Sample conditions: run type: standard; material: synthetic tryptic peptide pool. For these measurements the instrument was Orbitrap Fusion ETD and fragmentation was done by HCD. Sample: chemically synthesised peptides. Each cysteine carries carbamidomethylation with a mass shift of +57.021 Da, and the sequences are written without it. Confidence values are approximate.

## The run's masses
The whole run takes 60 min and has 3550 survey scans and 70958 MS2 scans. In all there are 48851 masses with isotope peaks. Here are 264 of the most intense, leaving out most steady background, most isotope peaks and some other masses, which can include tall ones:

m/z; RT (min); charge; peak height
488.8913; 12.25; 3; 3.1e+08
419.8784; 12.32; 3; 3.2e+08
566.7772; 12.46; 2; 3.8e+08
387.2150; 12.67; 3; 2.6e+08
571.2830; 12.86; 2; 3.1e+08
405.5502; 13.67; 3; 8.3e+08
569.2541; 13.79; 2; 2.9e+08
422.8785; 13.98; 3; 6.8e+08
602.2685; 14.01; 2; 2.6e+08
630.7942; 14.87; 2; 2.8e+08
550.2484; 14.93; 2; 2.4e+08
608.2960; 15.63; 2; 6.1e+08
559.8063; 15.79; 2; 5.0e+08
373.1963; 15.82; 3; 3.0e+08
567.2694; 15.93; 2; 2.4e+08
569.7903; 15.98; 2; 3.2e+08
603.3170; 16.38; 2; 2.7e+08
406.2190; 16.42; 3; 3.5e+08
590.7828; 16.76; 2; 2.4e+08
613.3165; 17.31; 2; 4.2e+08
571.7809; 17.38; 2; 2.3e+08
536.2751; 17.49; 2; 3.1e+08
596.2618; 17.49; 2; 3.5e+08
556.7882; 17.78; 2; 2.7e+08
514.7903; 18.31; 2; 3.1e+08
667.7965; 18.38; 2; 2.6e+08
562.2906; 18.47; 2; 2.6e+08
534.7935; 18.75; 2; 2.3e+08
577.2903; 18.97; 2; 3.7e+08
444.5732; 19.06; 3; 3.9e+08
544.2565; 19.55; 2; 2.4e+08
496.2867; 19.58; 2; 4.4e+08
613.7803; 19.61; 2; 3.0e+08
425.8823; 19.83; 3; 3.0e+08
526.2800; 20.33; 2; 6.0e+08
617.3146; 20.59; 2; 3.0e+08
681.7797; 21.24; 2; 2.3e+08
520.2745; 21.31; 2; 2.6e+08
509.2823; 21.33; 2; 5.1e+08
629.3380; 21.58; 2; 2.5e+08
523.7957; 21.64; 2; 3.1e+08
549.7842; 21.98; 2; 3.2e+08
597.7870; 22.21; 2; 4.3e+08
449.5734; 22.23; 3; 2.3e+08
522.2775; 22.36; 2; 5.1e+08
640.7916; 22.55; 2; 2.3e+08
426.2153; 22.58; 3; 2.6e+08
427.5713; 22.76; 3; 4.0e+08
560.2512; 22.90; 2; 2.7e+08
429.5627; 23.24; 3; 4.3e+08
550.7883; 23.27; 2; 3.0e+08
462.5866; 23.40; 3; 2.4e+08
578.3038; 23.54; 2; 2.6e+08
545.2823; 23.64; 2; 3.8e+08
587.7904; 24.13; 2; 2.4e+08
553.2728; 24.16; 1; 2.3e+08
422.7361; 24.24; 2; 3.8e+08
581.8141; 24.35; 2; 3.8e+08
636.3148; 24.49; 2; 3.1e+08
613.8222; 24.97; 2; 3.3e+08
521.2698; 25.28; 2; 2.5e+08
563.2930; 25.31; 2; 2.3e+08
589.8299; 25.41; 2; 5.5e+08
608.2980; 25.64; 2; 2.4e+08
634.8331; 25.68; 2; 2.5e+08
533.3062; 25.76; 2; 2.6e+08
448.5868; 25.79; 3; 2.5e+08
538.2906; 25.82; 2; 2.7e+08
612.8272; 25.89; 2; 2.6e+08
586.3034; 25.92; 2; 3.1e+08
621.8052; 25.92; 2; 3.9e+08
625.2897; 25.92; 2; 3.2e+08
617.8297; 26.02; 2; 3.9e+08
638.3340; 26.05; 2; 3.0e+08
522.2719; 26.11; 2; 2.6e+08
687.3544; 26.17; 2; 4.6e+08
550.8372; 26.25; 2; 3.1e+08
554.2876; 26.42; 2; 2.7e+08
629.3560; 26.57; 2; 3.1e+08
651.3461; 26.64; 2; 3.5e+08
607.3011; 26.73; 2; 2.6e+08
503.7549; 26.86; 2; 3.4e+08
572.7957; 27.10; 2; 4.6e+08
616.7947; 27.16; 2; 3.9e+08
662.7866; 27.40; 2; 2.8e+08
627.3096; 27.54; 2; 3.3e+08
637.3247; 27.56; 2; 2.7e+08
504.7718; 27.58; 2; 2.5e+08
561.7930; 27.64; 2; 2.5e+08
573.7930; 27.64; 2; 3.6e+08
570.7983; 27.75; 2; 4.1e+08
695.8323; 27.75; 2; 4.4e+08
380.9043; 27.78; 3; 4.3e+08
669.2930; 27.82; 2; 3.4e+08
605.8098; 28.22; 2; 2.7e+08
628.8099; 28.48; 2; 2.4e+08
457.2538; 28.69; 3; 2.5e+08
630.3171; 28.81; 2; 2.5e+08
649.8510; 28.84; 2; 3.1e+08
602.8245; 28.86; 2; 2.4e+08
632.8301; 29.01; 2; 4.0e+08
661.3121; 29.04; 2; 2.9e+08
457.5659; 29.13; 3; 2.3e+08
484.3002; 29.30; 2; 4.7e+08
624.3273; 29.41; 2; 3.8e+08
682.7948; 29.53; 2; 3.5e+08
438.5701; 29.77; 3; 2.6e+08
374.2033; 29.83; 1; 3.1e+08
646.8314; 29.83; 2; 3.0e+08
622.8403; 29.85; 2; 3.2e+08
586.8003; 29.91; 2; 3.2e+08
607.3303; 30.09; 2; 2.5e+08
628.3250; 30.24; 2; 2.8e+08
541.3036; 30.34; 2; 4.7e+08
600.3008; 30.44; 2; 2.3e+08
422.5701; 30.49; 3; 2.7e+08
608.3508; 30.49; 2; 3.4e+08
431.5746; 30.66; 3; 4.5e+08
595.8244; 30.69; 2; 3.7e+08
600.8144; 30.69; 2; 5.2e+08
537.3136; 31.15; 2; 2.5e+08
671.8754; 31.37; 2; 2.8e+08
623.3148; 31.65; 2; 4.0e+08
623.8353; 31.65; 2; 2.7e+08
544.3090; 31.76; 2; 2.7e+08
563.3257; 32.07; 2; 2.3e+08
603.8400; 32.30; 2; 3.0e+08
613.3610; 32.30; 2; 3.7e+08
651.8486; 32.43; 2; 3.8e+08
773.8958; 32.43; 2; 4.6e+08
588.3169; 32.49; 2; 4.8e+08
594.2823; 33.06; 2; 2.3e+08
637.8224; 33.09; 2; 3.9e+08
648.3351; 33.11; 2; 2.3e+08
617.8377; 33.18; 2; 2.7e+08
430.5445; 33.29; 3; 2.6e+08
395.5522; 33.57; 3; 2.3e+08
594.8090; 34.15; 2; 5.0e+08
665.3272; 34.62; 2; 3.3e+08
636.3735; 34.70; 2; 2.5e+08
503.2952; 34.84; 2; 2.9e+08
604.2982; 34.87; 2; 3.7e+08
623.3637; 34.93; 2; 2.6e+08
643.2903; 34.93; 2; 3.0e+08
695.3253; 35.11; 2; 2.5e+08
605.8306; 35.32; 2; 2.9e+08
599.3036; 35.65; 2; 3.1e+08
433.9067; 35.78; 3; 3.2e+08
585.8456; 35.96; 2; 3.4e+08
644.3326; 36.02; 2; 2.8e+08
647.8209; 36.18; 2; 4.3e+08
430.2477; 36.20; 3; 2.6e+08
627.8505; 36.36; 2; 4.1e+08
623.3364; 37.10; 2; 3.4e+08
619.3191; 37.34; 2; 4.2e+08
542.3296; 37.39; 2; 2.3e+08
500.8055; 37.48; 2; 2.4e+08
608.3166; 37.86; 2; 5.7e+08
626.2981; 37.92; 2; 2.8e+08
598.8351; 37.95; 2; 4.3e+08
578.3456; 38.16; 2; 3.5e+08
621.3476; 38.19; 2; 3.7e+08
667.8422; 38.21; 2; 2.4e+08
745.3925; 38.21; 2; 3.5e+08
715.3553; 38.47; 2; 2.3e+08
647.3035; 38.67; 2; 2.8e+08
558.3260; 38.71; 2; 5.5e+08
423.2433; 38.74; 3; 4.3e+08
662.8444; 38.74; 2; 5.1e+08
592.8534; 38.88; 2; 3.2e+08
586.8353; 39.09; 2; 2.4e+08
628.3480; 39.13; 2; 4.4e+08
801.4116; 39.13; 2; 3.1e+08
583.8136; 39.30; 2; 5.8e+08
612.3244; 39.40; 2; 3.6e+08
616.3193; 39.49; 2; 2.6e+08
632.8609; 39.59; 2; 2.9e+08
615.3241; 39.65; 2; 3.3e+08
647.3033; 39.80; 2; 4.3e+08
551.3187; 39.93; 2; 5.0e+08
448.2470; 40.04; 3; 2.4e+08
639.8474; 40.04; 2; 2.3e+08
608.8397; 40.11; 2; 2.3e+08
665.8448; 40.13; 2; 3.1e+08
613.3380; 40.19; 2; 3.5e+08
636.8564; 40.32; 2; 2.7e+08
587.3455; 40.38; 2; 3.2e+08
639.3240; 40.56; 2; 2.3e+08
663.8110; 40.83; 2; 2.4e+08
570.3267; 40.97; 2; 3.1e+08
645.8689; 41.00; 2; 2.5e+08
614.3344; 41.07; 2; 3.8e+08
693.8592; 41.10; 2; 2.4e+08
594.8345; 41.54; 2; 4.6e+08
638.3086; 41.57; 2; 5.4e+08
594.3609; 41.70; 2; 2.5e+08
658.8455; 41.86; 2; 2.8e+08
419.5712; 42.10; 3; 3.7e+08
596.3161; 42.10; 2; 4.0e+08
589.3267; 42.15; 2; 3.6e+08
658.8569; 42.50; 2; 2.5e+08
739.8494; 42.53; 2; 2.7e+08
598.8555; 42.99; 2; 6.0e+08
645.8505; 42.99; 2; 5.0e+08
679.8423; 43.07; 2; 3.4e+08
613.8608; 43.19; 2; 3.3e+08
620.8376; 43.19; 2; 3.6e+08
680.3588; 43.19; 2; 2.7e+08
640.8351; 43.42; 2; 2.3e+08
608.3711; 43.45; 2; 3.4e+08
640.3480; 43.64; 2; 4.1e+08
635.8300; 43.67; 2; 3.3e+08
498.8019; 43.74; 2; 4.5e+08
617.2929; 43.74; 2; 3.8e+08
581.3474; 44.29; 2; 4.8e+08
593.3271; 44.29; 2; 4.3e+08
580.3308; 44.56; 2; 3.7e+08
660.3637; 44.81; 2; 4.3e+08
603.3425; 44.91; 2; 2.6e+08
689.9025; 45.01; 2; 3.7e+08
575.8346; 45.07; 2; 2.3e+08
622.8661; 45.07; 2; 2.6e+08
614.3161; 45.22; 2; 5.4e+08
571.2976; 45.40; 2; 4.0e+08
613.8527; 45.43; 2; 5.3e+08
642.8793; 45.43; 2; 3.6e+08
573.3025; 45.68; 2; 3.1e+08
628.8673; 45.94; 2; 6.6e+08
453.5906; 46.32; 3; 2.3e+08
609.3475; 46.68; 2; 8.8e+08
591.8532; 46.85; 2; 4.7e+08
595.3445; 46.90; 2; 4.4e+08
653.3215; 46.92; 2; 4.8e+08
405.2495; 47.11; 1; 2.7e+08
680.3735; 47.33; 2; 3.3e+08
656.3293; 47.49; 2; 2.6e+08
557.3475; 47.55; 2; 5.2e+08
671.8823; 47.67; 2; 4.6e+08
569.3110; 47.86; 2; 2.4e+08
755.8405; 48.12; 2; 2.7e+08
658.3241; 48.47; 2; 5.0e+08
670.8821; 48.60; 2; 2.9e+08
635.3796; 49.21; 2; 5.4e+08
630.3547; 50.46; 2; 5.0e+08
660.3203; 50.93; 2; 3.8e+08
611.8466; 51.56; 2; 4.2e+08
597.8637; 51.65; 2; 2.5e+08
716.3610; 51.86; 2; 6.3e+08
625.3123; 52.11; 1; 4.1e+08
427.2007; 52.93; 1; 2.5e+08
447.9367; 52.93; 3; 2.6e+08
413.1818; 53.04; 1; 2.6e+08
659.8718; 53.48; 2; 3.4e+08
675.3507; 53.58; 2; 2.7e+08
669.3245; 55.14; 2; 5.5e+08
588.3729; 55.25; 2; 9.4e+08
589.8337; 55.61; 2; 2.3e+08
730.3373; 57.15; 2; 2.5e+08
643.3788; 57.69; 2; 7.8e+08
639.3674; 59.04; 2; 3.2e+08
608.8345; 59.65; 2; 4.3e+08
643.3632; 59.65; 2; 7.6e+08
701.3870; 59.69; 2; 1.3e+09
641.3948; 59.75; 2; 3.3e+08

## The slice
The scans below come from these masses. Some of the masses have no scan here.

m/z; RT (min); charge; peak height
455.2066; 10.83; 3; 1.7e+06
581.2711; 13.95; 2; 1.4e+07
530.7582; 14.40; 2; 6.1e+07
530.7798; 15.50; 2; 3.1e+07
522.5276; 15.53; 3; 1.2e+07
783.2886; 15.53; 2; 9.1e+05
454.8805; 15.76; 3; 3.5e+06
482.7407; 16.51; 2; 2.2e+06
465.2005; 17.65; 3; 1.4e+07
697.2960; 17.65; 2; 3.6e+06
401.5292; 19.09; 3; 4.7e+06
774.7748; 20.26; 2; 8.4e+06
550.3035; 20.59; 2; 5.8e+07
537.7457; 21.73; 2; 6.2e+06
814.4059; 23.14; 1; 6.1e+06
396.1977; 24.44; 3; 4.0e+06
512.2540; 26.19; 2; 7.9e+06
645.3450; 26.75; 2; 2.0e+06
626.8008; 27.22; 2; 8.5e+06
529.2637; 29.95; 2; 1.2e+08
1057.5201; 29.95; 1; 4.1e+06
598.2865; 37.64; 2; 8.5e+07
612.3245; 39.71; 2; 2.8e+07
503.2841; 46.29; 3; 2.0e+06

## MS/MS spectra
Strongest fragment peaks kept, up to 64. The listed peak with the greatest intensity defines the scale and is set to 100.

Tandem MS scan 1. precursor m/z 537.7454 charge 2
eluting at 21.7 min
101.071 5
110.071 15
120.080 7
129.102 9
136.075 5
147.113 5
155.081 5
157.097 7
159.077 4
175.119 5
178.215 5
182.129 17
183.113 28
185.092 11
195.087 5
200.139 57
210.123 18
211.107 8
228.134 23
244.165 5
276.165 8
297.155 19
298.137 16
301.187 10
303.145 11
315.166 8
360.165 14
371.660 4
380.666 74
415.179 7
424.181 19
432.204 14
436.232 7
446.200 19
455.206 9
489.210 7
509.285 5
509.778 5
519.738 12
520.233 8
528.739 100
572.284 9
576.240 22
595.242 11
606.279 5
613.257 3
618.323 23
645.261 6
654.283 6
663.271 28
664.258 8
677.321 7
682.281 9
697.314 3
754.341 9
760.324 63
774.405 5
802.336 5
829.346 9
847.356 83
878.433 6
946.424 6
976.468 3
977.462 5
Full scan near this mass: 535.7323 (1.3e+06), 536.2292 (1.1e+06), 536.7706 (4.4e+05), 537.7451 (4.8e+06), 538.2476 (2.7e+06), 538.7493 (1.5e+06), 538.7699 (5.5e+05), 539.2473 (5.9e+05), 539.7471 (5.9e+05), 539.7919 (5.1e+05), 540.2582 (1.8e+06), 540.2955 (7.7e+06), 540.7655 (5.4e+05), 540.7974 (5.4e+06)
Identified fragments:
* 528.74 = prec-H2O++
* 847.36 = y8
* 380.67 = y7++
* 760.32 = y7
* 200.14 = a2
* 663.27 = y6
* 228.13 = b2
* 576.24 = y5
* 424.18 = y8++
* 297.16 = b3-H2O
* 446.20 = b9-H2O++
* 210.12 = b2-H2O
* 298.14 = b3-NH3
* 110.07 = Imm-H
* 360.17 = y3
* 185.09 = internal-SP
* 303.15 = y2
* 595.24 = internal-PSSEGH
* 455.21 = b9++
* 754.34 = b8-H2O
* 829.35 = y8-H2O
* 315.17 = b3
* 211.11 = b2-NH3
* 489.21 = y4
* 415.18 = y8-H2O++
* 157.10 = internal-SP-CO
* 120.08 = Imm-F
* 946.42 = y9
* 645.26 = y6-H2O
* 101.07 = a1
* 195.09 = internal-GH
* 371.66 = y7-H2O++
* 697.31 = b7-H2O
Best hit: QVSPSSEGHF
Conf.: near certain

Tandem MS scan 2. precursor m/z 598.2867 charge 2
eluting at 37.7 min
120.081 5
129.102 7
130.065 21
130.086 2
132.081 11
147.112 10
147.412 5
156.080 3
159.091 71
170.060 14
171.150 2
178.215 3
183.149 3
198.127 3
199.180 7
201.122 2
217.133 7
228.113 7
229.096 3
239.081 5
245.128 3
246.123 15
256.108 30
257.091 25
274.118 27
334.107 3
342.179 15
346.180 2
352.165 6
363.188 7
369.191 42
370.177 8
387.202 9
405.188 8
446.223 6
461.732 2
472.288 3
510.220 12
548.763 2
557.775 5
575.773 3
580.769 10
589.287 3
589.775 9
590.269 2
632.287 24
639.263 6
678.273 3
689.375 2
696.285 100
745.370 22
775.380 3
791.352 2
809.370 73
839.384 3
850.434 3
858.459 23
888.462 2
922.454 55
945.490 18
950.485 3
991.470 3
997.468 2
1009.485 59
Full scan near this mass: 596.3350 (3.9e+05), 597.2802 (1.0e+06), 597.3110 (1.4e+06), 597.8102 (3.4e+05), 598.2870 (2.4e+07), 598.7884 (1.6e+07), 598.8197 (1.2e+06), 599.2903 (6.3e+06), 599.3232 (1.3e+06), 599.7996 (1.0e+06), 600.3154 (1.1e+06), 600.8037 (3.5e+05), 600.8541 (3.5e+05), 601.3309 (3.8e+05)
Identified fragments:
* 696.29 = y6
* 809.37 = y7
* 159.09 = Imm-W
* 1009.49 = y9
* 922.45 = y8
* 369.19 = b3-H2O
* 256.11 = b2-H2O
* 274.12 = b2
* 632.29 = y6-CH4SO
* 858.46 = y8-CH4SO
* 745.37 = y7-CH4SO
* 945.49 = y9-CH4SO
* 246.12 = a2
* 510.22 = y4
* 147.11 = y1
* 589.78 = prec-NH3++
* 387.20 = b3
* 405.19 = y7++
* 363.19 = y3
* 129.10 = y1-H2O
* 639.26 = y5
* 446.22 = y4-CH4SO
* 678.27 = y6-H2O
* 334.11 = internal-GEM(ox)
* 991.47 = y9-H2O
* 590.27 = prec-NH3++ 13C
* 461.73 = y8++
* 201.12 = internal-SL
* 791.35 = y7-H2O
* 130.09 = y1-NH3
Best hit: WSLLGEM(ox)SEK
Conf.: near certain

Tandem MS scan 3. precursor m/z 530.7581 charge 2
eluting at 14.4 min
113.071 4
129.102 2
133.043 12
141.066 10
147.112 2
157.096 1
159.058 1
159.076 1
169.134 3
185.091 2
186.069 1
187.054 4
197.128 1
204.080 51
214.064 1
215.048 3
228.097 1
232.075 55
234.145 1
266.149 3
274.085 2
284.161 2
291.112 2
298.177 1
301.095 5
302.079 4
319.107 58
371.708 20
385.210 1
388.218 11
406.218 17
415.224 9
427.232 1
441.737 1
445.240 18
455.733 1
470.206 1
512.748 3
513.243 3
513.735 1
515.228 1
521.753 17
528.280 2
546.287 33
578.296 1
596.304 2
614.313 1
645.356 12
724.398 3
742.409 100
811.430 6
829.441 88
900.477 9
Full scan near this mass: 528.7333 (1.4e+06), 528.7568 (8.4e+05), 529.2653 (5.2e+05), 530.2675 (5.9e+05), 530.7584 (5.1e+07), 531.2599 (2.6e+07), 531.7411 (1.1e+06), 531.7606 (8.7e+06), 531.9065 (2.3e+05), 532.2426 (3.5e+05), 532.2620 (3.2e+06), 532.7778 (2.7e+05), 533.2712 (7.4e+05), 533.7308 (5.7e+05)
Identified fragments:
* 742.41 = y8
* 829.44 = y9
* 319.11 = b3
* 232.08 = b2
* 204.08 = a2
* 546.29 = y6
* 371.71 = y8++
* 445.24 = y5
* 406.22 = y9-H2O++
* 521.75 = prec-H2O++
* 645.36 = y7
* 133.04 = a1
* 388.22 = y4
* 141.07 = internal-AS-H2O
* 900.48 = y10
* 415.22 = y9++
* 811.43 = y9-H2O
* 301.10 = b3-H2O
* 724.40 = y8-H2O
* 266.15 = internal-SPV-H2O
* 169.13 = internal-PV-CO
* 528.28 = y6-H2O
* 291.11 = a3
* 147.11 = y1
* 185.09 = internal-SP
* 284.16 = internal-SPV
* 129.10 = y1-H2O
* 234.15 = y2
* 214.06 = b2-H2O
* 197.13 = internal-PV
* 515.23 = b5
* 159.08 = internal-AS
* 427.23 = y5-H2O
* 441.74 = y10-H2O++
* 157.10 = internal-SP-CO
* 385.21 = internal-SPVT
* 298.18 = internal-PVT
Best hit: CASPVTGPGSK
Conf.: near certain

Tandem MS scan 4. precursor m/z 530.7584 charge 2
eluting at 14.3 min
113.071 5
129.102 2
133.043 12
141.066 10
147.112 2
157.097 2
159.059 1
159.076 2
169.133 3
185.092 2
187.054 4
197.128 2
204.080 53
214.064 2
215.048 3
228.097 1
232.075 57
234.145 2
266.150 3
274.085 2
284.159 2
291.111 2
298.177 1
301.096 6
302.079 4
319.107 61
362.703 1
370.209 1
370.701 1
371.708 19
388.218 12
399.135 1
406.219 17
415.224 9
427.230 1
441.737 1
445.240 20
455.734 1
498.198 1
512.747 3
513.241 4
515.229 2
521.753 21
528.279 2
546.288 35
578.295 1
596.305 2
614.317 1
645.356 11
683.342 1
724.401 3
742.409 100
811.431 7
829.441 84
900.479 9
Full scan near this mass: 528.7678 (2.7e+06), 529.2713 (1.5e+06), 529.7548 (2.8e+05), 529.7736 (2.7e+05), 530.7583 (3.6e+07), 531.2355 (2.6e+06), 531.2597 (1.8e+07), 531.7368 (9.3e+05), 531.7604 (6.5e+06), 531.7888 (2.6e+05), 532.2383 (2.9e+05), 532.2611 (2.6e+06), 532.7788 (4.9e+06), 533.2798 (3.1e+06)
The same precursor as scan 3 and at about the same time. Recurring here: scan 3's y5, y6, y7, y8, y8++, y9, y9++ and y10.
Identified fragments:
* 742.41 = y8
* 829.44 = y9
* 319.11 = b3
* 232.08 = b2
* 204.08 = a2
* 546.29 = y6
* 521.75 = prec-H2O++
* 445.24 = y5
* 371.71 = y8++
* 406.22 = y9-H2O++
* 388.22 = y4
* 133.04 = a1
* 645.36 = y7
* 141.07 = internal-AS-H2O
* 415.22 = y9++
* 900.48 = y10
* 811.43 = y9-H2O
* 301.10 = b3-H2O
* 724.40 = y8-H2O
* 266.15 = internal-SPV-H2O
* 169.13 = internal-PV-CO
* 129.10 = y1-H2O
* 147.11 = y1
* 185.09 = internal-SP
* 528.28 = y6-H2O
* 291.11 = a3
* 197.13 = internal-PV
* 515.23 = b5
* 234.15 = y2
* 159.08 = internal-AS
* 284.16 = internal-SPV
* 157.10 = internal-SP-CO
* 214.06 = b2-H2O
* 362.70 = y8-H2O++
* 427.23 = y5-H2O
* 298.18 = internal-PVT
* 370.21 = y4-H2O
* 441.74 = y10-H2O++
Best hit: CASPVTGPGSK
Conf.: near certain

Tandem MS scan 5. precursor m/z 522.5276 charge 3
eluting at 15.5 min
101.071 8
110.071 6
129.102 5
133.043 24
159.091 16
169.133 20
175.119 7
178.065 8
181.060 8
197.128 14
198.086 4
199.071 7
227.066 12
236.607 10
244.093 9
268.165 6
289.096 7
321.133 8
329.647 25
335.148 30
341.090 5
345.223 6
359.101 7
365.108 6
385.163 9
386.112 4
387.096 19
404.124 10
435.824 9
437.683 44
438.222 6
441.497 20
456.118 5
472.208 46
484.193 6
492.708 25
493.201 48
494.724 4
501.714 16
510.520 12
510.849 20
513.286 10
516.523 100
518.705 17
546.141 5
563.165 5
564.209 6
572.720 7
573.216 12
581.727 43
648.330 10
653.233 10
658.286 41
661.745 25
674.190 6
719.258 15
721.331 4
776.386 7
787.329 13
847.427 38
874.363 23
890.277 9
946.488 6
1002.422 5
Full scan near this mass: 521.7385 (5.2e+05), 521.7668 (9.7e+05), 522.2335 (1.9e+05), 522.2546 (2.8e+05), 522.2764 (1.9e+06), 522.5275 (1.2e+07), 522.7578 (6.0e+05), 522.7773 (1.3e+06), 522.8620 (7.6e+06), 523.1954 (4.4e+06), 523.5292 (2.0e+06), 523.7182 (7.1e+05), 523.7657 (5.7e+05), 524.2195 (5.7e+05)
Identified fragments:
* 516.52 = prec-H2O+++
* 493.20 = y7-NH3++
* 472.21 = y3
* 437.68 = y6++
* 581.73 = y8++
* 658.29 = y4
* 335.15 = y2
* 492.71 = y7-H2O++
* 329.65 = y4++
* 661.75 = y9++
* 133.04 = Imm-C(cam)
* 874.36 = y6
* 441.50 = y9+++
* 387.10 = b3-NH3
* 159.09 = Imm-W
* 501.71 = y7++
* 719.26 = y10++
* 787.33 = y5
* 227.07 = b2-NH3
* 573.22 = y8-NH3++
* 404.12 = b3
* 236.61 = y3++
* 653.23 = y9-NH3++
* 244.09 = b2
* 385.16 = y5-H2O++
* 890.28 = b7-H2O
* 321.13 = y4-NH3++
* 101.07 = a1
* 175.12 = y1
* 289.10 = internal-CQ
* 572.72 = y8-H2O++
* 110.07 = Imm-H
* 546.14 = b4-H2O
* 1002.42 = y7
* 386.11 = b3-H2O
Best hit: QDCCQSEWHCR
Conf.: near certain

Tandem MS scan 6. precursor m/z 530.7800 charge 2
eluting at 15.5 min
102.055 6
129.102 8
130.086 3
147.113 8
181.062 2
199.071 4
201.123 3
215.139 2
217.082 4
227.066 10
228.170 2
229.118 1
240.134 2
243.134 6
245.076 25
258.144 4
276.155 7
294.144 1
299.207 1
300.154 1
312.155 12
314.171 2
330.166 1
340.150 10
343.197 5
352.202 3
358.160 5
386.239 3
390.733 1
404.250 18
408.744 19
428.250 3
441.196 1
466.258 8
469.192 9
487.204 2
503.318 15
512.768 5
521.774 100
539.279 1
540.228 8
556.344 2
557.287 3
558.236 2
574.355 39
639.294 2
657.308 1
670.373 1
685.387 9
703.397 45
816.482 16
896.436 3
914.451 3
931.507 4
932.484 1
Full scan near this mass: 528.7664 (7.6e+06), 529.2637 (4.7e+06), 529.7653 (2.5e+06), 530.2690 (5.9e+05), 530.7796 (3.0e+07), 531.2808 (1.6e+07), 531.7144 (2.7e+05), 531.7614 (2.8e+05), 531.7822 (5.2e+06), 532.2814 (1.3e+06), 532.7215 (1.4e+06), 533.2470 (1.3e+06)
Identified fragments:
* 521.77 = prec-H2O++
* 703.40 = y6
* 574.36 = y5
* 245.08 = b2
* 408.74 = y7++
* 404.25 = y3
* 816.48 = y7
* 503.32 = y4
* 227.07 = b2-H2O
* 340.15 = b3-H2O
* 469.19 = b4-H2O
* 685.39 = y6-H2O
* 129.10 = y1-H2O
* 540.23 = b5-H2O
* 466.26 = y8++
* 147.11 = y1
* 276.16 = y2
* 102.06 = a1
* 243.13 = internal-IE
* 358.16 = b3
* 343.20 = y6-H2O++
* 217.08 = a2
* 931.51 = y8
* 258.14 = y2-H2O
* 896.44 = b8-H2O
* 914.45 = b8
* 428.25 = internal-EAVK
* 130.09 = y1-NH3
* 386.24 = y3-H2O
* 352.20 = y6++
* 201.12 = internal-DI-CO
* 314.17 = internal-IEA
* 215.14 = internal-IE-CO
* 487.20 = b4
* 558.24 = b5
* 556.34 = y5-H2O
* 228.17 = internal-VK
* 639.29 = b6-H2O
* 330.17 = a3
* 299.21 = internal-AVK
* 300.15 = internal-EAV
* 657.31 = b6
* 229.12 = internal-DI
Best hit: EDIEAVKEK
Conf.: near certain

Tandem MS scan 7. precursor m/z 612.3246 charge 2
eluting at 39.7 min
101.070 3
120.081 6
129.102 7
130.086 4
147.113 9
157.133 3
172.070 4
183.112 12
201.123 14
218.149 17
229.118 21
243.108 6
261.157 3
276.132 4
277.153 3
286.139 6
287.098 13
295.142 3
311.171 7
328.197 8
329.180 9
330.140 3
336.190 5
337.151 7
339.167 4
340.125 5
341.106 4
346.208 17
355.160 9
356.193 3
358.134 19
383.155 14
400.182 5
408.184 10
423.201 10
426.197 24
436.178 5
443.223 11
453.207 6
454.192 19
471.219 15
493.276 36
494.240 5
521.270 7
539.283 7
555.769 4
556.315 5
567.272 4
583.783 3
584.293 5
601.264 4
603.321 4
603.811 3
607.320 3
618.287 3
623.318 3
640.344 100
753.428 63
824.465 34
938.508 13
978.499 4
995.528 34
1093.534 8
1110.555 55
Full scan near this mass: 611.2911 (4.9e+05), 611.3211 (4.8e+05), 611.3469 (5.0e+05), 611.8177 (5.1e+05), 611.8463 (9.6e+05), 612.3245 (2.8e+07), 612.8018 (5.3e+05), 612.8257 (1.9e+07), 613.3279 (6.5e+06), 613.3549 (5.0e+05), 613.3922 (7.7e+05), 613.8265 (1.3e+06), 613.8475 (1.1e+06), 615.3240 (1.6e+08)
Identified fragments:
* 640.34 = y5
* 753.43 = y6
* 1110.56 = y10
* 493.28 = y4
* 995.53 = y9
* 824.47 = y7
* 229.12 = b2
* 358.13 = internal-DGNA
* 454.19 = b5-NH3
* 218.15 = y2
* 346.21 = y3
* 471.22 = b5
* 201.12 = a2
* 383.16 = b4-NH3
* 287.10 = internal-DGN
* 938.51 = y8
* 443.22 = a5
* 423.20 = internal-FFQ
* 329.18 = y3-NH3
* 147.11 = y1
* 1093.53 = y10-NH3
* 328.20 = y3-H2O
* 129.10 = y1-H2O
* 453.21 = b5-H2O
* 243.11 = internal-GNA
* 286.14 = b3
* 120.08 = Imm-F
* 400.18 = b4
* 494.24 = internal-FFQA
* 978.50 = y9-NH3
* 130.09 = y1-NH3
* 276.13 = internal-FQ
* 172.07 = internal-GN
* 603.32 = prec-H2O++
* 567.27 = b6-NH3
* 295.14 = internal-FF
* 603.81 = prec-NH3++
* 261.16 = internal-IF
* 623.32 = y5-NH3
* 356.19 = internal-GNAI
* 101.07 = Imm-Q
Best hit: LDGNAIFFQAK
Conf.: near certain

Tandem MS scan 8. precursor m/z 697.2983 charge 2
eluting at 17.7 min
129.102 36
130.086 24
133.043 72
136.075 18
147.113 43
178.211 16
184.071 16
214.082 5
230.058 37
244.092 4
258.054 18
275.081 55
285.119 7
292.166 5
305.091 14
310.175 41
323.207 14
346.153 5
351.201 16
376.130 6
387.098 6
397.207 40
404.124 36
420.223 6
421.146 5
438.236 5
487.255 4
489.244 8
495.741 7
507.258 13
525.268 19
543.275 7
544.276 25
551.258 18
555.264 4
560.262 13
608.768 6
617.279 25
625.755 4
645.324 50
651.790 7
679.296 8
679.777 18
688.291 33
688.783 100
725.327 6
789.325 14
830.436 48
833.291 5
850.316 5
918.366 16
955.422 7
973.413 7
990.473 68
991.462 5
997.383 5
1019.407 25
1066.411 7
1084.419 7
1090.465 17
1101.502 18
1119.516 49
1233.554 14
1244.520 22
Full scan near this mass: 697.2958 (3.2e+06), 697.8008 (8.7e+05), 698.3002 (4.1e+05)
Identified fragments:
* 688.78 = prec-NH3++
* 133.04 = a1
* 990.47 = y8
* 275.08 = b2
* 645.32 = y5
* 1119.52 = y9
* 830.44 = y7
* 147.11 = y1
* 310.18 = y2
* 397.21 = y3
* 404.12 = b3
* 129.10 = y1-H2O
* 688.29 = prec-H2O++
* 544.28 = y4
* 617.28 = y10++
* 130.09 = y1-NH3
* 136.08 = Imm-Y
* 258.05 = b2-NH3
* 1101.50 = y9-H2O
* 551.26 = y9-H2O++
* 1233.55 = y10
* 560.26 = y9++
* 1066.41 = b9-H2O
* 1084.42 = b9
* 495.74 = y8++
* 608.77 = y10-NH3++
* 376.13 = a3
* 387.10 = b3-NH3
* 850.32 = b7
* 991.46 = y8 13C
* 997.38 = b8
* 346.15 = internal-CGK
* 292.17 = y2-H2O
* 833.29 = b7-NH3
* 244.09 = internal-NE
Best hit: CNECGKTFSYK
Conf.: near certain

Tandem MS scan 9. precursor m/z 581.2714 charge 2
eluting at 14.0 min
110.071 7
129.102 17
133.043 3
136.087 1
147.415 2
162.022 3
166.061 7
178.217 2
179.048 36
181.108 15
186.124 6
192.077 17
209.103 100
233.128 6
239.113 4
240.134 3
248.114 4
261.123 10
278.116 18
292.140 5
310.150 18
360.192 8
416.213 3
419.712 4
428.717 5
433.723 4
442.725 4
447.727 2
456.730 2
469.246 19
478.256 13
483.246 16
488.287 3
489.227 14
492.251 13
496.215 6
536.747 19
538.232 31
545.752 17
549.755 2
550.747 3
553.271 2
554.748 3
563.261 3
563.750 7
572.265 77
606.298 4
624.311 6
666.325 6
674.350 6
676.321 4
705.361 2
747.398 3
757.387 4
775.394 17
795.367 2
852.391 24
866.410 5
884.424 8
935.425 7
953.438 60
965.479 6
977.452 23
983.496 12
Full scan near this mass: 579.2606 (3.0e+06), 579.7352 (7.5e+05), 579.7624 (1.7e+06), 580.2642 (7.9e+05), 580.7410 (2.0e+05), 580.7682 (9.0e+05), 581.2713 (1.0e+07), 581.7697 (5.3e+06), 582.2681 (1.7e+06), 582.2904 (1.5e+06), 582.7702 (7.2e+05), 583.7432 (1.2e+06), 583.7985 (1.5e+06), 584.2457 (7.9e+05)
Identified fragments:
* 209.10 = b2
* 572.27 = prec-H2O++
* 953.44 = y8
* 179.05 = y1
* 538.23 = y4
* 852.39 = y7
* 536.75 = y9-H2O++
* 278.12 = y2
* 310.15 = b3
* 545.75 = y9++
* 483.25 = b9-H2O++
* 181.11 = a2
* 492.25 = b9++
* 983.50 = b9
* 261.12 = internal-PY
* 360.19 = internal-PYV
* 884.42 = b8
* 935.43 = y8-H2O
* 110.07 = Imm-H
* 624.31 = b6
* 666.33 = y5
* 965.48 = b9-H2O
* 496.22 = b5
* 233.13 = internal-PY-CO
* 866.41 = b8-H2O
* 292.14 = b3-H2O
* 239.11 = internal-HT
* 606.30 = b6-H2O
* 488.29 = internal-KPYV
* 133.04 = Imm-C(cam)
* 416.21 = internal-TGEK
* 795.37 = y6
Best hit: AHTGEKPYVC
Conf.: near certain

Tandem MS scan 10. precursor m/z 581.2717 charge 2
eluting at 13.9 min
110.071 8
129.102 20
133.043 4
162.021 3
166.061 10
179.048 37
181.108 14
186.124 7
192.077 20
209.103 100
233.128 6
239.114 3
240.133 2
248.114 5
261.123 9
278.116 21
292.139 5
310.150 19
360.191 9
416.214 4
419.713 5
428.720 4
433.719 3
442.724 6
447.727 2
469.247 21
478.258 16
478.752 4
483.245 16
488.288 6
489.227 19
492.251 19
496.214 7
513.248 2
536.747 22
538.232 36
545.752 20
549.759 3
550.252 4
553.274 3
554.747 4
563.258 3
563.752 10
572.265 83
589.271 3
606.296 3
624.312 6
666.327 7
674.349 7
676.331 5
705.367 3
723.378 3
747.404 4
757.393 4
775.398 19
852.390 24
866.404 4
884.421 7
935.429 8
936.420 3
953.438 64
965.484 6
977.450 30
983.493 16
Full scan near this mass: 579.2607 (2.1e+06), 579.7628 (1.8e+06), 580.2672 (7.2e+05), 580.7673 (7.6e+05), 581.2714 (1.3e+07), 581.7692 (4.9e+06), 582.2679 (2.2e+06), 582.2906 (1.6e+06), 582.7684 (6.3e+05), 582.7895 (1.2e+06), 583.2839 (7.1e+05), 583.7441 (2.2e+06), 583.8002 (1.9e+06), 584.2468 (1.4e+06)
Same precursor as scan 9 and at about the same time. Shared peaks include scan 9's b9++, y1, y2, y4, y5, y7, y8 and y9++.
Identified fragments:
* 209.10 = b2
* 572.27 = prec-H2O++
* 953.44 = y8
* 179.05 = y1
* 538.23 = y4
* 852.39 = y7
* 536.75 = y9-H2O++
* 278.12 = y2
* 545.75 = y9++
* 310.15 = b3
* 492.25 = b9++
* 983.49 = b9
* 483.25 = b9-H2O++
* 181.11 = a2
* 261.12 = internal-PY
* 360.19 = internal-PYV
* 110.07 = Imm-H
* 935.43 = y8-H2O
* 666.33 = y5
* 496.21 = b5
* 884.42 = b8
* 624.31 = b6
* 488.29 = internal-KPYV
* 233.13 = internal-PY-CO
* 965.48 = b9-H2O
* 292.14 = b3-H2O
* 133.04 = Imm-C(cam)
* 416.21 = internal-TGEK
* 606.30 = b6-H2O
* 239.11 = internal-HT
* 936.42 = y8-NH3
Best hit: AHTGEKPYVC
Conf.: near certain

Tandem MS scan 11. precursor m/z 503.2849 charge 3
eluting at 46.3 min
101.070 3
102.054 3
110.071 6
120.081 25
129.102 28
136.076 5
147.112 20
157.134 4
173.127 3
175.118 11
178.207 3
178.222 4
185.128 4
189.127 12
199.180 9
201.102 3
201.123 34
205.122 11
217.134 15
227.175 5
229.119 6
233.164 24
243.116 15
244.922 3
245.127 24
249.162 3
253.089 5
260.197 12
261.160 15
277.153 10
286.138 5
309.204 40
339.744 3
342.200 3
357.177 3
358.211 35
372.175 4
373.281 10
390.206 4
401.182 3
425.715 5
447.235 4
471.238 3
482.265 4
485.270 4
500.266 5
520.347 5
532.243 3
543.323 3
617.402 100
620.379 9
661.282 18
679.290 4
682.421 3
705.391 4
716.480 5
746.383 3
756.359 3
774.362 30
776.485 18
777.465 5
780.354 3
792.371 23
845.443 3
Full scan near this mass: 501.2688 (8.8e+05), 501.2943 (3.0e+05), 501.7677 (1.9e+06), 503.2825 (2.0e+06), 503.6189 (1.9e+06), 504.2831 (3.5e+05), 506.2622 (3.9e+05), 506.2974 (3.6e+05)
Identified fragments: none
Best hit: unassigned

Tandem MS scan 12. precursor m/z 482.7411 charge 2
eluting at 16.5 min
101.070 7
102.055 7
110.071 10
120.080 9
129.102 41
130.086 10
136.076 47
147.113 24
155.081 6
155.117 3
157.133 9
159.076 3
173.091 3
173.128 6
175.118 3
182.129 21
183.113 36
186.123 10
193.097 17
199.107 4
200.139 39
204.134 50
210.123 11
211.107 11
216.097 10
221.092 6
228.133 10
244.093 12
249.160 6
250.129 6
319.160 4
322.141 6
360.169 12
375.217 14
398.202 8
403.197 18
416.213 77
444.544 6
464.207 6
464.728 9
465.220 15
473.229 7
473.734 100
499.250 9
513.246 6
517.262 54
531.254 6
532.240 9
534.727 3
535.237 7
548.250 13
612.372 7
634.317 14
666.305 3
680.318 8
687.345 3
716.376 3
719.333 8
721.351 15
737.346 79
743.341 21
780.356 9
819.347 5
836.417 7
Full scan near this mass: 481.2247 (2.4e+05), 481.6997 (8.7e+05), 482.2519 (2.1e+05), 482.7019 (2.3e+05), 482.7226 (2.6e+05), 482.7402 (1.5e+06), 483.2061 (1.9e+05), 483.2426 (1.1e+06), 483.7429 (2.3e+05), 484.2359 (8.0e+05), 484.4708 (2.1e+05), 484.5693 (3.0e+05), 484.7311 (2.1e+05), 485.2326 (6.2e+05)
Identified fragments:
* 473.73 = prec-H2O++
* 737.35 = y7
* 416.21 = y4
* 517.26 = y5
* 204.13 = y2
* 136.08 = Imm-Y
* 129.10 = y1-H2O
* 200.14 = a2
* 147.11 = y1
* 743.34 = b7-H2O
* 193.10 = internal-GY-CO
* 360.17 = y7-H2O++
* 211.11 = b2-NH3
* 210.12 = b2-H2O
* 228.13 = b2
* 130.09 = y1-NH3
* 186.12 = y2-H2O
* 532.24 = b5-NH3
* 499.25 = y5-H2O
* 398.20 = y4-H2O
* 719.33 = y7-H2O
* 680.32 = y6
* 836.42 = y8
* 101.07 = a1
* 221.09 = internal-GY
* 531.25 = b5-H2O
* 250.13 = y5-H2O++
* 322.14 = internal-GYT
* 199.11 = internal-TP
* 319.16 = y3
Best hit: QVGYTPDGK
Conf.: near certain

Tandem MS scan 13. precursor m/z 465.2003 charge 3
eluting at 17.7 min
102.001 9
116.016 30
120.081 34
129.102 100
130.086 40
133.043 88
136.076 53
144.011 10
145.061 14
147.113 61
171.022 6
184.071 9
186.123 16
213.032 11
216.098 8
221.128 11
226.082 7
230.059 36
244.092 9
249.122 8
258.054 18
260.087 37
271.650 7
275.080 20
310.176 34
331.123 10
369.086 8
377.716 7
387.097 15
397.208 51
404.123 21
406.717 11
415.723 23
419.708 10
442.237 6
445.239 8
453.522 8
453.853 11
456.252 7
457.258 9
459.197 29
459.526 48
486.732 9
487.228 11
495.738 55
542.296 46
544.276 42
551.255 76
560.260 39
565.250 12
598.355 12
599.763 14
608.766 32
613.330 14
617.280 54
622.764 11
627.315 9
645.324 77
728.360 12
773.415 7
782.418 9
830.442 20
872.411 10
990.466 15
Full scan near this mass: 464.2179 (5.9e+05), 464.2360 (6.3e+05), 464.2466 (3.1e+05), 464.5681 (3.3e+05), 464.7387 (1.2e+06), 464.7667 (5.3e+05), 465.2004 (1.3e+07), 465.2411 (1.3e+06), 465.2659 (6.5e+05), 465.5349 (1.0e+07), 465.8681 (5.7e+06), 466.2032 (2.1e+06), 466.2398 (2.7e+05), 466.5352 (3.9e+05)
The same neutral mass as scan 8, in a different charge state and at about the same time. The peaks in common include that scan's y3, y4, y5, y7, y8, y8++, y9++ and y10++.
Identified fragments:
* 129.10 = y1-H2O
* 133.04 = a1
* 645.32 = y5
* 551.26 = y9-H2O++
* 147.11 = y1
* 495.74 = y8++
* 617.28 = y10++
* 136.08 = Imm-Y
* 397.21 = y3
* 459.53 = prec-NH3+++
* 544.28 = y4
* 130.09 = y1-NH3
* 560.26 = y9++
* 120.08 = Imm-F
* 310.18 = y2
* 608.77 = y10-NH3++
* 459.20 = prec-H2O+++
* 415.72 = y7++
* 404.12 = b3
* 830.44 = y7
* 275.08 = b2
* 258.05 = b2-NH3
* 186.12 = internal-GK
* 990.47 = y8
* 387.10 = b3-NH3
* 221.13 = internal-TF-CO
* 487.23 = y8-NH3++
* 406.72 = y7-H2O++
* 627.32 = y5-H2O
* 244.09 = internal-NE
* 486.73 = y8-H2O++
* 249.12 = internal-TF
* 216.10 = internal-NE-CO
* 773.42 = y6
* 226.08 = internal-NE-H2O
Best hit: CNECGKTFSYK
Conf.: near certain

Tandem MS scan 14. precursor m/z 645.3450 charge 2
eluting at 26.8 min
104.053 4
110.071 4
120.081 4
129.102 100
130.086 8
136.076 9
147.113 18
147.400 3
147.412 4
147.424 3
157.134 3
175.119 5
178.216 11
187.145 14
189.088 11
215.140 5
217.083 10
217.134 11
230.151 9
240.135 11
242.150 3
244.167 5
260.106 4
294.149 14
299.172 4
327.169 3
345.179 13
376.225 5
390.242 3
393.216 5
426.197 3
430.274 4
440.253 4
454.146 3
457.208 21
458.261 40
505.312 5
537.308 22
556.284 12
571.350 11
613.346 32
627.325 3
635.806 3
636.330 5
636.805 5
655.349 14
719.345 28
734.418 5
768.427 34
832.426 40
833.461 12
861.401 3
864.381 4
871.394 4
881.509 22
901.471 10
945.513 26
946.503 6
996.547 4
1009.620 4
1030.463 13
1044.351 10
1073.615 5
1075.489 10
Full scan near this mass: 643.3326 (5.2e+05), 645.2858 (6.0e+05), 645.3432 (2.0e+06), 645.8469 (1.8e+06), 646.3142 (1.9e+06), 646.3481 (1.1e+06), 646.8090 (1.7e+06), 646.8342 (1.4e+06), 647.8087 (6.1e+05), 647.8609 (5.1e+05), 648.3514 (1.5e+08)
Identified fragments:
* 129.10 = y1-H2O
* 458.26 = b4
* 832.43 = y6
* 768.43 = y6-CH4SO
* 613.35 = prec-CH4SO++
* 719.35 = y5
* 945.51 = y7
* 881.51 = y7-CH4SO
* 537.31 = y8++
* 457.21 = y3
* 147.11 = y1
* 655.35 = y5-CH4SO
* 294.15 = y2
* 345.18 = b3
* 556.28 = y4
* 189.09 = a2
* 571.35 = b5
* 217.08 = b2
* 136.08 = Imm-Y
* 230.15 = y2-CH4SO
* 130.09 = y1-NH3
* 946.50 = y7 13C
* 734.42 = b6
* 393.22 = y3-CH4SO
* 1073.62 = y8
* 376.23 = internal-IYV
* 505.31 = y8-CH4SO++
* 636.33 = prec-H2O++
* 1009.62 = y8-CH4SO
* 996.55 = b8
* 440.25 = b4-H2O
* 430.27 = a4
* 104.05 = Imm-M
* 327.17 = b3-H2O
* 390.24 = internal-IIY
* 426.20 = internal-YVY
Best hit: SEKIIYVYM(ox)K
Conf.: near certain

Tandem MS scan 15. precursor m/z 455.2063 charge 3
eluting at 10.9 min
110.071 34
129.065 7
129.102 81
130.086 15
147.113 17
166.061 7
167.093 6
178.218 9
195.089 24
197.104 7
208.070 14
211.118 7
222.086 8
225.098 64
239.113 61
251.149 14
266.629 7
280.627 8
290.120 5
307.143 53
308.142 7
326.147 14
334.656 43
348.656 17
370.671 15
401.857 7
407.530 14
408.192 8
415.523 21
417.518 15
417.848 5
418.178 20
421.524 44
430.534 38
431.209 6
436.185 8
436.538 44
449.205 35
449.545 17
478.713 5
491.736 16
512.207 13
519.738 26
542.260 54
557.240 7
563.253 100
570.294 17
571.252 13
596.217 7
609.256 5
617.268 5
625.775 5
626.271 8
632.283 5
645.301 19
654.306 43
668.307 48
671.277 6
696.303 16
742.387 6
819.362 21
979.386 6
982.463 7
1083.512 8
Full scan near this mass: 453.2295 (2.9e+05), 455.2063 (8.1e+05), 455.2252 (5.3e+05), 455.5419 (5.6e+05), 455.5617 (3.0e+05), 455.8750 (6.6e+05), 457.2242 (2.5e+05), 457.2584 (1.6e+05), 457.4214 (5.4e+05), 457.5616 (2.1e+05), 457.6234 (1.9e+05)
Identified fragments:
* 563.25 = y9++
* 129.10 = y1-H2O
* 225.10 = internal-HS
* 239.11 = b2
* 307.14 = y2
* 668.31 = b6
* 421.52 = y10+++
* 334.66 = b6++
* 449.21 = prec-H2O+++
* 110.07 = Imm-H
* 519.74 = y8++
* 418.18 = y3-H2O
* 449.55 = prec-H2O+++ 13C
* 348.66 = y5++
* 147.11 = y1
* 696.30 = y5
* 130.09 = y1-NH3
* 326.15 = b3
* 512.21 = b5
* 436.19 = y3
* 197.10 = internal-HS-CO
* 211.12 = a2
* 308.14 = y2 13C
* 290.12 = y2-NH3
* 609.26 = b10++
Best hit: THSGERPYECK
Conf.: near certain

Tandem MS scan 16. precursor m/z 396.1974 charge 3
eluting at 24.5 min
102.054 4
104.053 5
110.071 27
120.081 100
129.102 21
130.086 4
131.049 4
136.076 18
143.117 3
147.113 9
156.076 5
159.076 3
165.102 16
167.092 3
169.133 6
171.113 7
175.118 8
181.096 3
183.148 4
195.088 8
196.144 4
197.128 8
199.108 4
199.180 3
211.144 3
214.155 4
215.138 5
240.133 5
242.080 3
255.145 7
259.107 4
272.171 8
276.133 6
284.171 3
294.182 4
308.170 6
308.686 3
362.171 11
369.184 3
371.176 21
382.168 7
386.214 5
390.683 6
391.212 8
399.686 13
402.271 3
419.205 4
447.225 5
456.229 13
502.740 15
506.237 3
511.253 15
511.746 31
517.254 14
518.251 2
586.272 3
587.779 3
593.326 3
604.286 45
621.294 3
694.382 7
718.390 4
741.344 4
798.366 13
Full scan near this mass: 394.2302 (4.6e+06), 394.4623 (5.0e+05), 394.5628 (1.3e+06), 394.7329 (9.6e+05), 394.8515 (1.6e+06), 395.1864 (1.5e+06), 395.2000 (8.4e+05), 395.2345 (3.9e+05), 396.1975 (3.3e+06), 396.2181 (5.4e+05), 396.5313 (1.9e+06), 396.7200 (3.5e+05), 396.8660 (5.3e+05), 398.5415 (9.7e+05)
Identified fragments:
* 120.08 = Imm-F
* 604.29 = y5
* 511.75 = y9-NH3++
* 110.07 = Imm-H
* 371.18 = y6++
* 511.25 = y9-H2O++
* 517.25 = y4
* 798.37 = y7
* 456.23 = y8++
* 399.69 = y7++
* 362.17 = y6-H2O++
* 272.17 = y2
* 175.12 = y1
* 195.09 = internal-GH
* 171.11 = internal-LG
* 255.15 = y2-NH3
* 390.68 = y7-H2O++
* 276.13 = b2
* 308.17 = internal-LGH
* 104.05 = Imm-M
* 386.21 = y3
* 447.23 = y8-H2O++
* 741.34 = y6
* 259.11 = b2-NH3
* 167.09 = internal-GH-CO
* 143.12 = internal-LG-CO
* 586.27 = y5-H2O
* 369.18 = y3-NH3
* 518.25 = y4 13C
Best hit: FQLGHSMNPR
Conf.: near certain

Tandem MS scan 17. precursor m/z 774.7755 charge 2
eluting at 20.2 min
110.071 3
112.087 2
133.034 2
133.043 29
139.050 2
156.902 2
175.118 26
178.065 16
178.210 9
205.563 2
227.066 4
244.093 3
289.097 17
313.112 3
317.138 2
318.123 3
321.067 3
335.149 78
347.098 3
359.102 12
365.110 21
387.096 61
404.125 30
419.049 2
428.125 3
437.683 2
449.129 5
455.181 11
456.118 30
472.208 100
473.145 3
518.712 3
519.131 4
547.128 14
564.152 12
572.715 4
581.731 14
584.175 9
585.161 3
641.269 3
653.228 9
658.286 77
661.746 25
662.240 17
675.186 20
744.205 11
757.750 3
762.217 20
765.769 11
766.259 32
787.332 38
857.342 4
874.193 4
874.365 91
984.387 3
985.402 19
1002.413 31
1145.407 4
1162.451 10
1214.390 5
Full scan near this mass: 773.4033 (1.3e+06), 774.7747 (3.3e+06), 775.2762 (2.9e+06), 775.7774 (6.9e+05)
Against scan 5, this peptide measures about 17.02 Da lighter. Shared peaks include scan 5's y3, y4, y5, y6, y6++, y7, y8++ and y9++. Moved by the same mass: that scan's b2 to 227.07, b3 to 387.10.
Identified fragments:
* 472.21 = y3
* 874.37 = y6
* 335.15 = y2
* 658.29 = y4
* 387.10 = b3
* 787.33 = y5
* 766.26 = prec-NH3++
* 1002.41 = y7
* 133.04 = Imm-C(cam)
* 175.12 = y1
* 661.75 = y9++
* 675.19 = b5
* 762.22 = b6
* 985.40 = y7-NH3
* 289.10 = internal-CQ
* 662.24 = y9++ 13C
* 547.13 = b4
* 581.73 = y8++
* 564.15 = internal-DCCQ
* 359.10 = a3
* 744.21 = b6-H2O
* 765.77 = prec-H2O++
* 455.18 = y3-NH3
* 1162.45 = y8
* 653.23 = y9-NH3++
* 449.13 = internal-CCQ
* 1214.39 = b9
* 227.07 = b2
* 519.13 = a4
* 857.34 = y6-NH3
* 572.72 = y8-H2O++
* 641.27 = y4-NH3
* 321.07 = internal-CC
* 318.12 = y2-NH3
* 110.07 = Imm-H
* 317.14 = y2-H2O
* 437.68 = y6++
* 112.09 = Imm-R-NH3
Best hit: (pyro)-QDCCQSEWHCR
Conf.: near certain

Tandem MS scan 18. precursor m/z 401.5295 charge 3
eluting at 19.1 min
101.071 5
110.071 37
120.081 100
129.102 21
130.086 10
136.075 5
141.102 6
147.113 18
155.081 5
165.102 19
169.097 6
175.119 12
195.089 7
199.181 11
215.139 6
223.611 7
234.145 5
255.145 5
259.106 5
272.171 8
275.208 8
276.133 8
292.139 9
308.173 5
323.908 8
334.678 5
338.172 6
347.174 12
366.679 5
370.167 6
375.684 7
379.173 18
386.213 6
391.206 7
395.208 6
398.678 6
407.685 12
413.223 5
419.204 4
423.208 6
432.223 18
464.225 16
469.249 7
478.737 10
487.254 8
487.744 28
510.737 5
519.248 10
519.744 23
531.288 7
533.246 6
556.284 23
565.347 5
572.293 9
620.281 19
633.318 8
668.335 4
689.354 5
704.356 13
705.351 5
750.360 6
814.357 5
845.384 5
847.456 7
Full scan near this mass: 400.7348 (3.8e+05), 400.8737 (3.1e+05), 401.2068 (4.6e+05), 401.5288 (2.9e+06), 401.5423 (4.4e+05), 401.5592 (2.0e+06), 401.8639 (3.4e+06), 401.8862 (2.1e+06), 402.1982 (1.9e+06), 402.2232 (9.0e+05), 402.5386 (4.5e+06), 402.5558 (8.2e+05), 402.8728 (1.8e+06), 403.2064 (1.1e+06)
Compared with scan 16, this peptide measures about 16.00 Da heavier. Recurring here: scan 16's b2, y1, y2 and y3. Moved by the same mass, divided by the ion's charge: that scan's y4 to 533.25, y5 to 620.28, y6++ to 379.17, y7 to 814.36, y7++ to 407.69.
Identified fragments:
* 120.08 = Imm-F
* 110.07 = Imm-H
* 519.74 = y9-NH3++
* 556.28 = y5-CH4SO
* 620.28 = y5
* 379.17 = y6++
* 432.22 = y8-CH4SO++
* 464.23 = y8++
* 407.69 = y7++
* 347.17 = y6-CH4SO++
* 175.12 = y1
* 519.25 = y9-H2O++
* 272.17 = y2
* 276.13 = b2
* 375.68 = y7-CH4SO++
* 195.09 = internal-GH
* 469.25 = y4-CH4SO
* 395.21 = internal-LGHS
* 386.21 = y3
* 370.17 = y6-H2O++
* 750.36 = y7-CH4SO
* 398.68 = y7-H2O++
* 533.25 = y4
* 255.15 = y2-NH3
* 259.11 = b2-NH3
* 814.36 = y7
* 101.07 = Imm-Q
* 308.17 = internal-LGH
Best hit: FQLGHSM(ox)NPR
Conf.: near certain

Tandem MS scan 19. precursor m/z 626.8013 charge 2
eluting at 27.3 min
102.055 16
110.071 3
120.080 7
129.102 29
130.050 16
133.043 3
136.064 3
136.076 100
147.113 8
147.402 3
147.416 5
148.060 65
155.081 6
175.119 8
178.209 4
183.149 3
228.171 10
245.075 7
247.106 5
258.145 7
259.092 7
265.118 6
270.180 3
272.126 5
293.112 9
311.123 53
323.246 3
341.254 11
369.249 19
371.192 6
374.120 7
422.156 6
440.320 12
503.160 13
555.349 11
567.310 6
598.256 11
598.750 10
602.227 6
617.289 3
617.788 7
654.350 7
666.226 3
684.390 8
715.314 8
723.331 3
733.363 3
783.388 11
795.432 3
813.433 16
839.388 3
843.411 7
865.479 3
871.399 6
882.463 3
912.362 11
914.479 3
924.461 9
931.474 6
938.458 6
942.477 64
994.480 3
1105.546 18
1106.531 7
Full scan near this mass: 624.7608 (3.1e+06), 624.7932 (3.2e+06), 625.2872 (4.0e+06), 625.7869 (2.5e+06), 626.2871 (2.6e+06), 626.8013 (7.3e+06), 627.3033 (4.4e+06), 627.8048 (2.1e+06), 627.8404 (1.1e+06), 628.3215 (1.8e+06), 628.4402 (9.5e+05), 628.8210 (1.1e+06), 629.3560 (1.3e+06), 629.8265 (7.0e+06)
Identified fragments:
* 136.08 = Imm-Y
* 148.06 = y1
* 942.48 = b8
* 311.12 = y2
* 1105.55 = b9
* 813.43 = b7
* 102.06 = Imm-E
* 130.05 = y1-H2O
* 503.16 = internal-DEEE
* 440.32 = b4
* 555.35 = b5
* 341.25 = b3
* 228.17 = b2
* 924.46 = b8-H2O
* 293.11 = y2-H2O
* 684.39 = b6
* 374.12 = internal-DEE
* 259.09 = internal-EE
* 245.08 = internal-DE
* 617.79 = prec-H2O++
* 1106.53 = b9 13C
* 422.16 = y3-H2O
* 914.48 = a8
* 323.25 = b3-H2O
Best hit: VKIVDEEEYE
Conf.: near certain

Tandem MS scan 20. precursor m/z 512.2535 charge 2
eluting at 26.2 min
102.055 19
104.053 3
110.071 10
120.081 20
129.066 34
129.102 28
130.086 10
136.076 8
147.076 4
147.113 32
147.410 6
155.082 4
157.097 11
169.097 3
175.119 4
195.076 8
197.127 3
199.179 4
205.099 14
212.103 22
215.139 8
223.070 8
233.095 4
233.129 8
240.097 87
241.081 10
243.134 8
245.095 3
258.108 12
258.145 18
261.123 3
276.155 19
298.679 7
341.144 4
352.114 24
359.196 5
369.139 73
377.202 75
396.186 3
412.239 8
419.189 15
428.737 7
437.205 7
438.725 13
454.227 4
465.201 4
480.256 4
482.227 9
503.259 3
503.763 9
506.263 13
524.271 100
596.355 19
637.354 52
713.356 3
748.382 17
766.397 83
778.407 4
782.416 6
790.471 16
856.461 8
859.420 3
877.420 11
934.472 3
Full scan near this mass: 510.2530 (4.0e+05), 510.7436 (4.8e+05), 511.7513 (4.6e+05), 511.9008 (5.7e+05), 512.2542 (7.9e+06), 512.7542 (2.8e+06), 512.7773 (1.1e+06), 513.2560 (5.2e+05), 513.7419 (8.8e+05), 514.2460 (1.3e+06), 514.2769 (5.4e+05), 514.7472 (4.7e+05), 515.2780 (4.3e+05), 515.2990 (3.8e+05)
Identified fragments:
* 524.27 = y4
* 240.10 = b2-H2O
* 766.40 = y6
* 377.20 = y3
* 369.14 = b3-H2O
* 637.35 = y5
* 147.11 = y1
* 129.10 = y1-H2O
* 120.08 = Imm-F
* 102.06 = a1
* 276.16 = y2
* 258.15 = y2-H2O
* 748.38 = y6-H2O
* 506.26 = y4-H2O
* 438.73 = y7-H2O++
* 258.11 = b2
* 130.09 = y1-NH3
* 241.08 = b2-NH3
* 482.23 = b4-H2O
* 243.13 = internal-EL
* 215.14 = internal-EL-CO
* 359.20 = y3-H2O
Best hit: EQELFTEK
Conf.: near certain

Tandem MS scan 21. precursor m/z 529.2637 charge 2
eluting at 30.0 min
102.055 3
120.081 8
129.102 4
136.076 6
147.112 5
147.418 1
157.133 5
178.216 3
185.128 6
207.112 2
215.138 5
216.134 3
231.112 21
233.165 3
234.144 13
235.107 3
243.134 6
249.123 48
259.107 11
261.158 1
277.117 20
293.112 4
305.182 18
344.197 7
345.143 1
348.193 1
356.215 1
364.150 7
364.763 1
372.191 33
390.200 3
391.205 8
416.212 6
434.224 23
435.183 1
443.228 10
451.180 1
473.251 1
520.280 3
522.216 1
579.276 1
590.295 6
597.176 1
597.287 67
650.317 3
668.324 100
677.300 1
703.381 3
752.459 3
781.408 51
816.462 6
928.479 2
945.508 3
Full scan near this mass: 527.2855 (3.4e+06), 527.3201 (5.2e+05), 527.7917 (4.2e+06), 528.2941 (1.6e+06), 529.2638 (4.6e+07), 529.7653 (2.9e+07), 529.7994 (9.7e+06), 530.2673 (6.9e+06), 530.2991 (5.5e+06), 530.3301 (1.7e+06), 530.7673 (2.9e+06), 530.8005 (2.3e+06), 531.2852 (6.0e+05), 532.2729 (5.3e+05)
Identified fragments:
* 668.32 = y6
* 597.29 = y5
* 781.41 = y7
* 249.12 = a2
* 372.19 = b3-H2O
* 434.22 = y4
* 277.12 = b2
* 305.18 = y3
* 234.14 = y2
* 259.11 = b2-H2O
* 443.23 = b4-H2O
* 120.08 = Imm-F
* 391.21 = y7++
* 364.15 = internal-AYE
* 136.08 = Imm-Y
* 416.21 = y4-H2O
* 185.13 = internal-LA
* 157.13 = internal-LA-CO
* 147.11 = y1
* 293.11 = internal-YE
* 129.10 = y1-H2O
* 390.20 = b3
* 235.11 = internal-AY
* 216.13 = y2-H2O
* 650.32 = y6-H2O
* 233.17 = internal-FL-CO
* 102.06 = a1
* 928.48 = y8
* 207.11 = internal-AY-CO
* 579.28 = y5-H2O
* 451.18 = internal-YEAS
* 435.18 = internal-AYEA
* 261.16 = internal-FL
* 348.19 = internal-LAY
Best hit: EFLAYEASK
Conf.: near certain

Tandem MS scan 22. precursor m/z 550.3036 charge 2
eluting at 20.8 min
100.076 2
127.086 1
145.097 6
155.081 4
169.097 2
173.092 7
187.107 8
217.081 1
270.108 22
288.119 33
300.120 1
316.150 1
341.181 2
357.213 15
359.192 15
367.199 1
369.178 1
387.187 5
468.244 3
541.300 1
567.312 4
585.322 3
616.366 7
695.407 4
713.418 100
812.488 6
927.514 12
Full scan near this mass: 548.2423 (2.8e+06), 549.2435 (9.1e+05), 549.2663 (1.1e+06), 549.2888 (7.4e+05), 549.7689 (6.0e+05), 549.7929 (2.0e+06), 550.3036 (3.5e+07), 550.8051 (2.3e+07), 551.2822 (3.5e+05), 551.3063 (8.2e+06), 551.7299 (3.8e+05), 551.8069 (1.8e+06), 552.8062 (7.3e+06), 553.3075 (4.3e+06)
Identified fragments:
* 713.42 = y7
* 288.12 = b3
* 270.11 = b3-H2O
* 359.19 = a4
* 357.21 = y7++
* 927.51 = y9
* 616.37 = y6
* 173.09 = b2
* 145.10 = a2
* 812.49 = y8
* 387.19 = b4
* 155.08 = b2-H2O
* 695.41 = y7-H2O
* 567.31 = internal-PPTATV
* 468.24 = internal-PPTAT
* 316.15 = internal-TDV
* 369.18 = b4-H2O
* 541.30 = prec-H2O++
* 367.20 = internal-PPTA
* 217.08 = internal-TD
Best hit: ATDVPPTATVK
Conf.: very likely

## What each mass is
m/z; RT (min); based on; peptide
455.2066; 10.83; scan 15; THSGERPYECK
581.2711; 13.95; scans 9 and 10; AHTGEKPYVC
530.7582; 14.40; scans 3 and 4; CASPVTGPGSK
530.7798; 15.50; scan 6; EDIEAVKEK
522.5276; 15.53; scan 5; QDCCQSEWHCR
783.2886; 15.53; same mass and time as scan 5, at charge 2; QDCCQSEWHCR
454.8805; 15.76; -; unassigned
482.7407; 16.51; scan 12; QVGYTPDGK
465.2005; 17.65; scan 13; CNECGKTFSYK
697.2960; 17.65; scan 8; CNECGKTFSYK
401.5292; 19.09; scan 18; FQLGHSM(ox)NPR
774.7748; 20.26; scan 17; (pyro)-QDCCQSEWHCR
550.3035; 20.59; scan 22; ATDVPPTATVK
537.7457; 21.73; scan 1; QVSPSSEGHF
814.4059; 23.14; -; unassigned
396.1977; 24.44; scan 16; FQLGHSMNPR
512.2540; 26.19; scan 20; EQELFTEK
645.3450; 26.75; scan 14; SEKIIYVYM(ox)K
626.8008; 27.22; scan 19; VKIVDEEEYE
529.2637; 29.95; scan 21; EFLAYEASK
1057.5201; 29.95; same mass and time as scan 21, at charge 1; EFLAYEASK
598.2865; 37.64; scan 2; WSLLGEM(ox)SEK
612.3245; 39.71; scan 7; LDGNAIFFQAK
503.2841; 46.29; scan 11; unassigned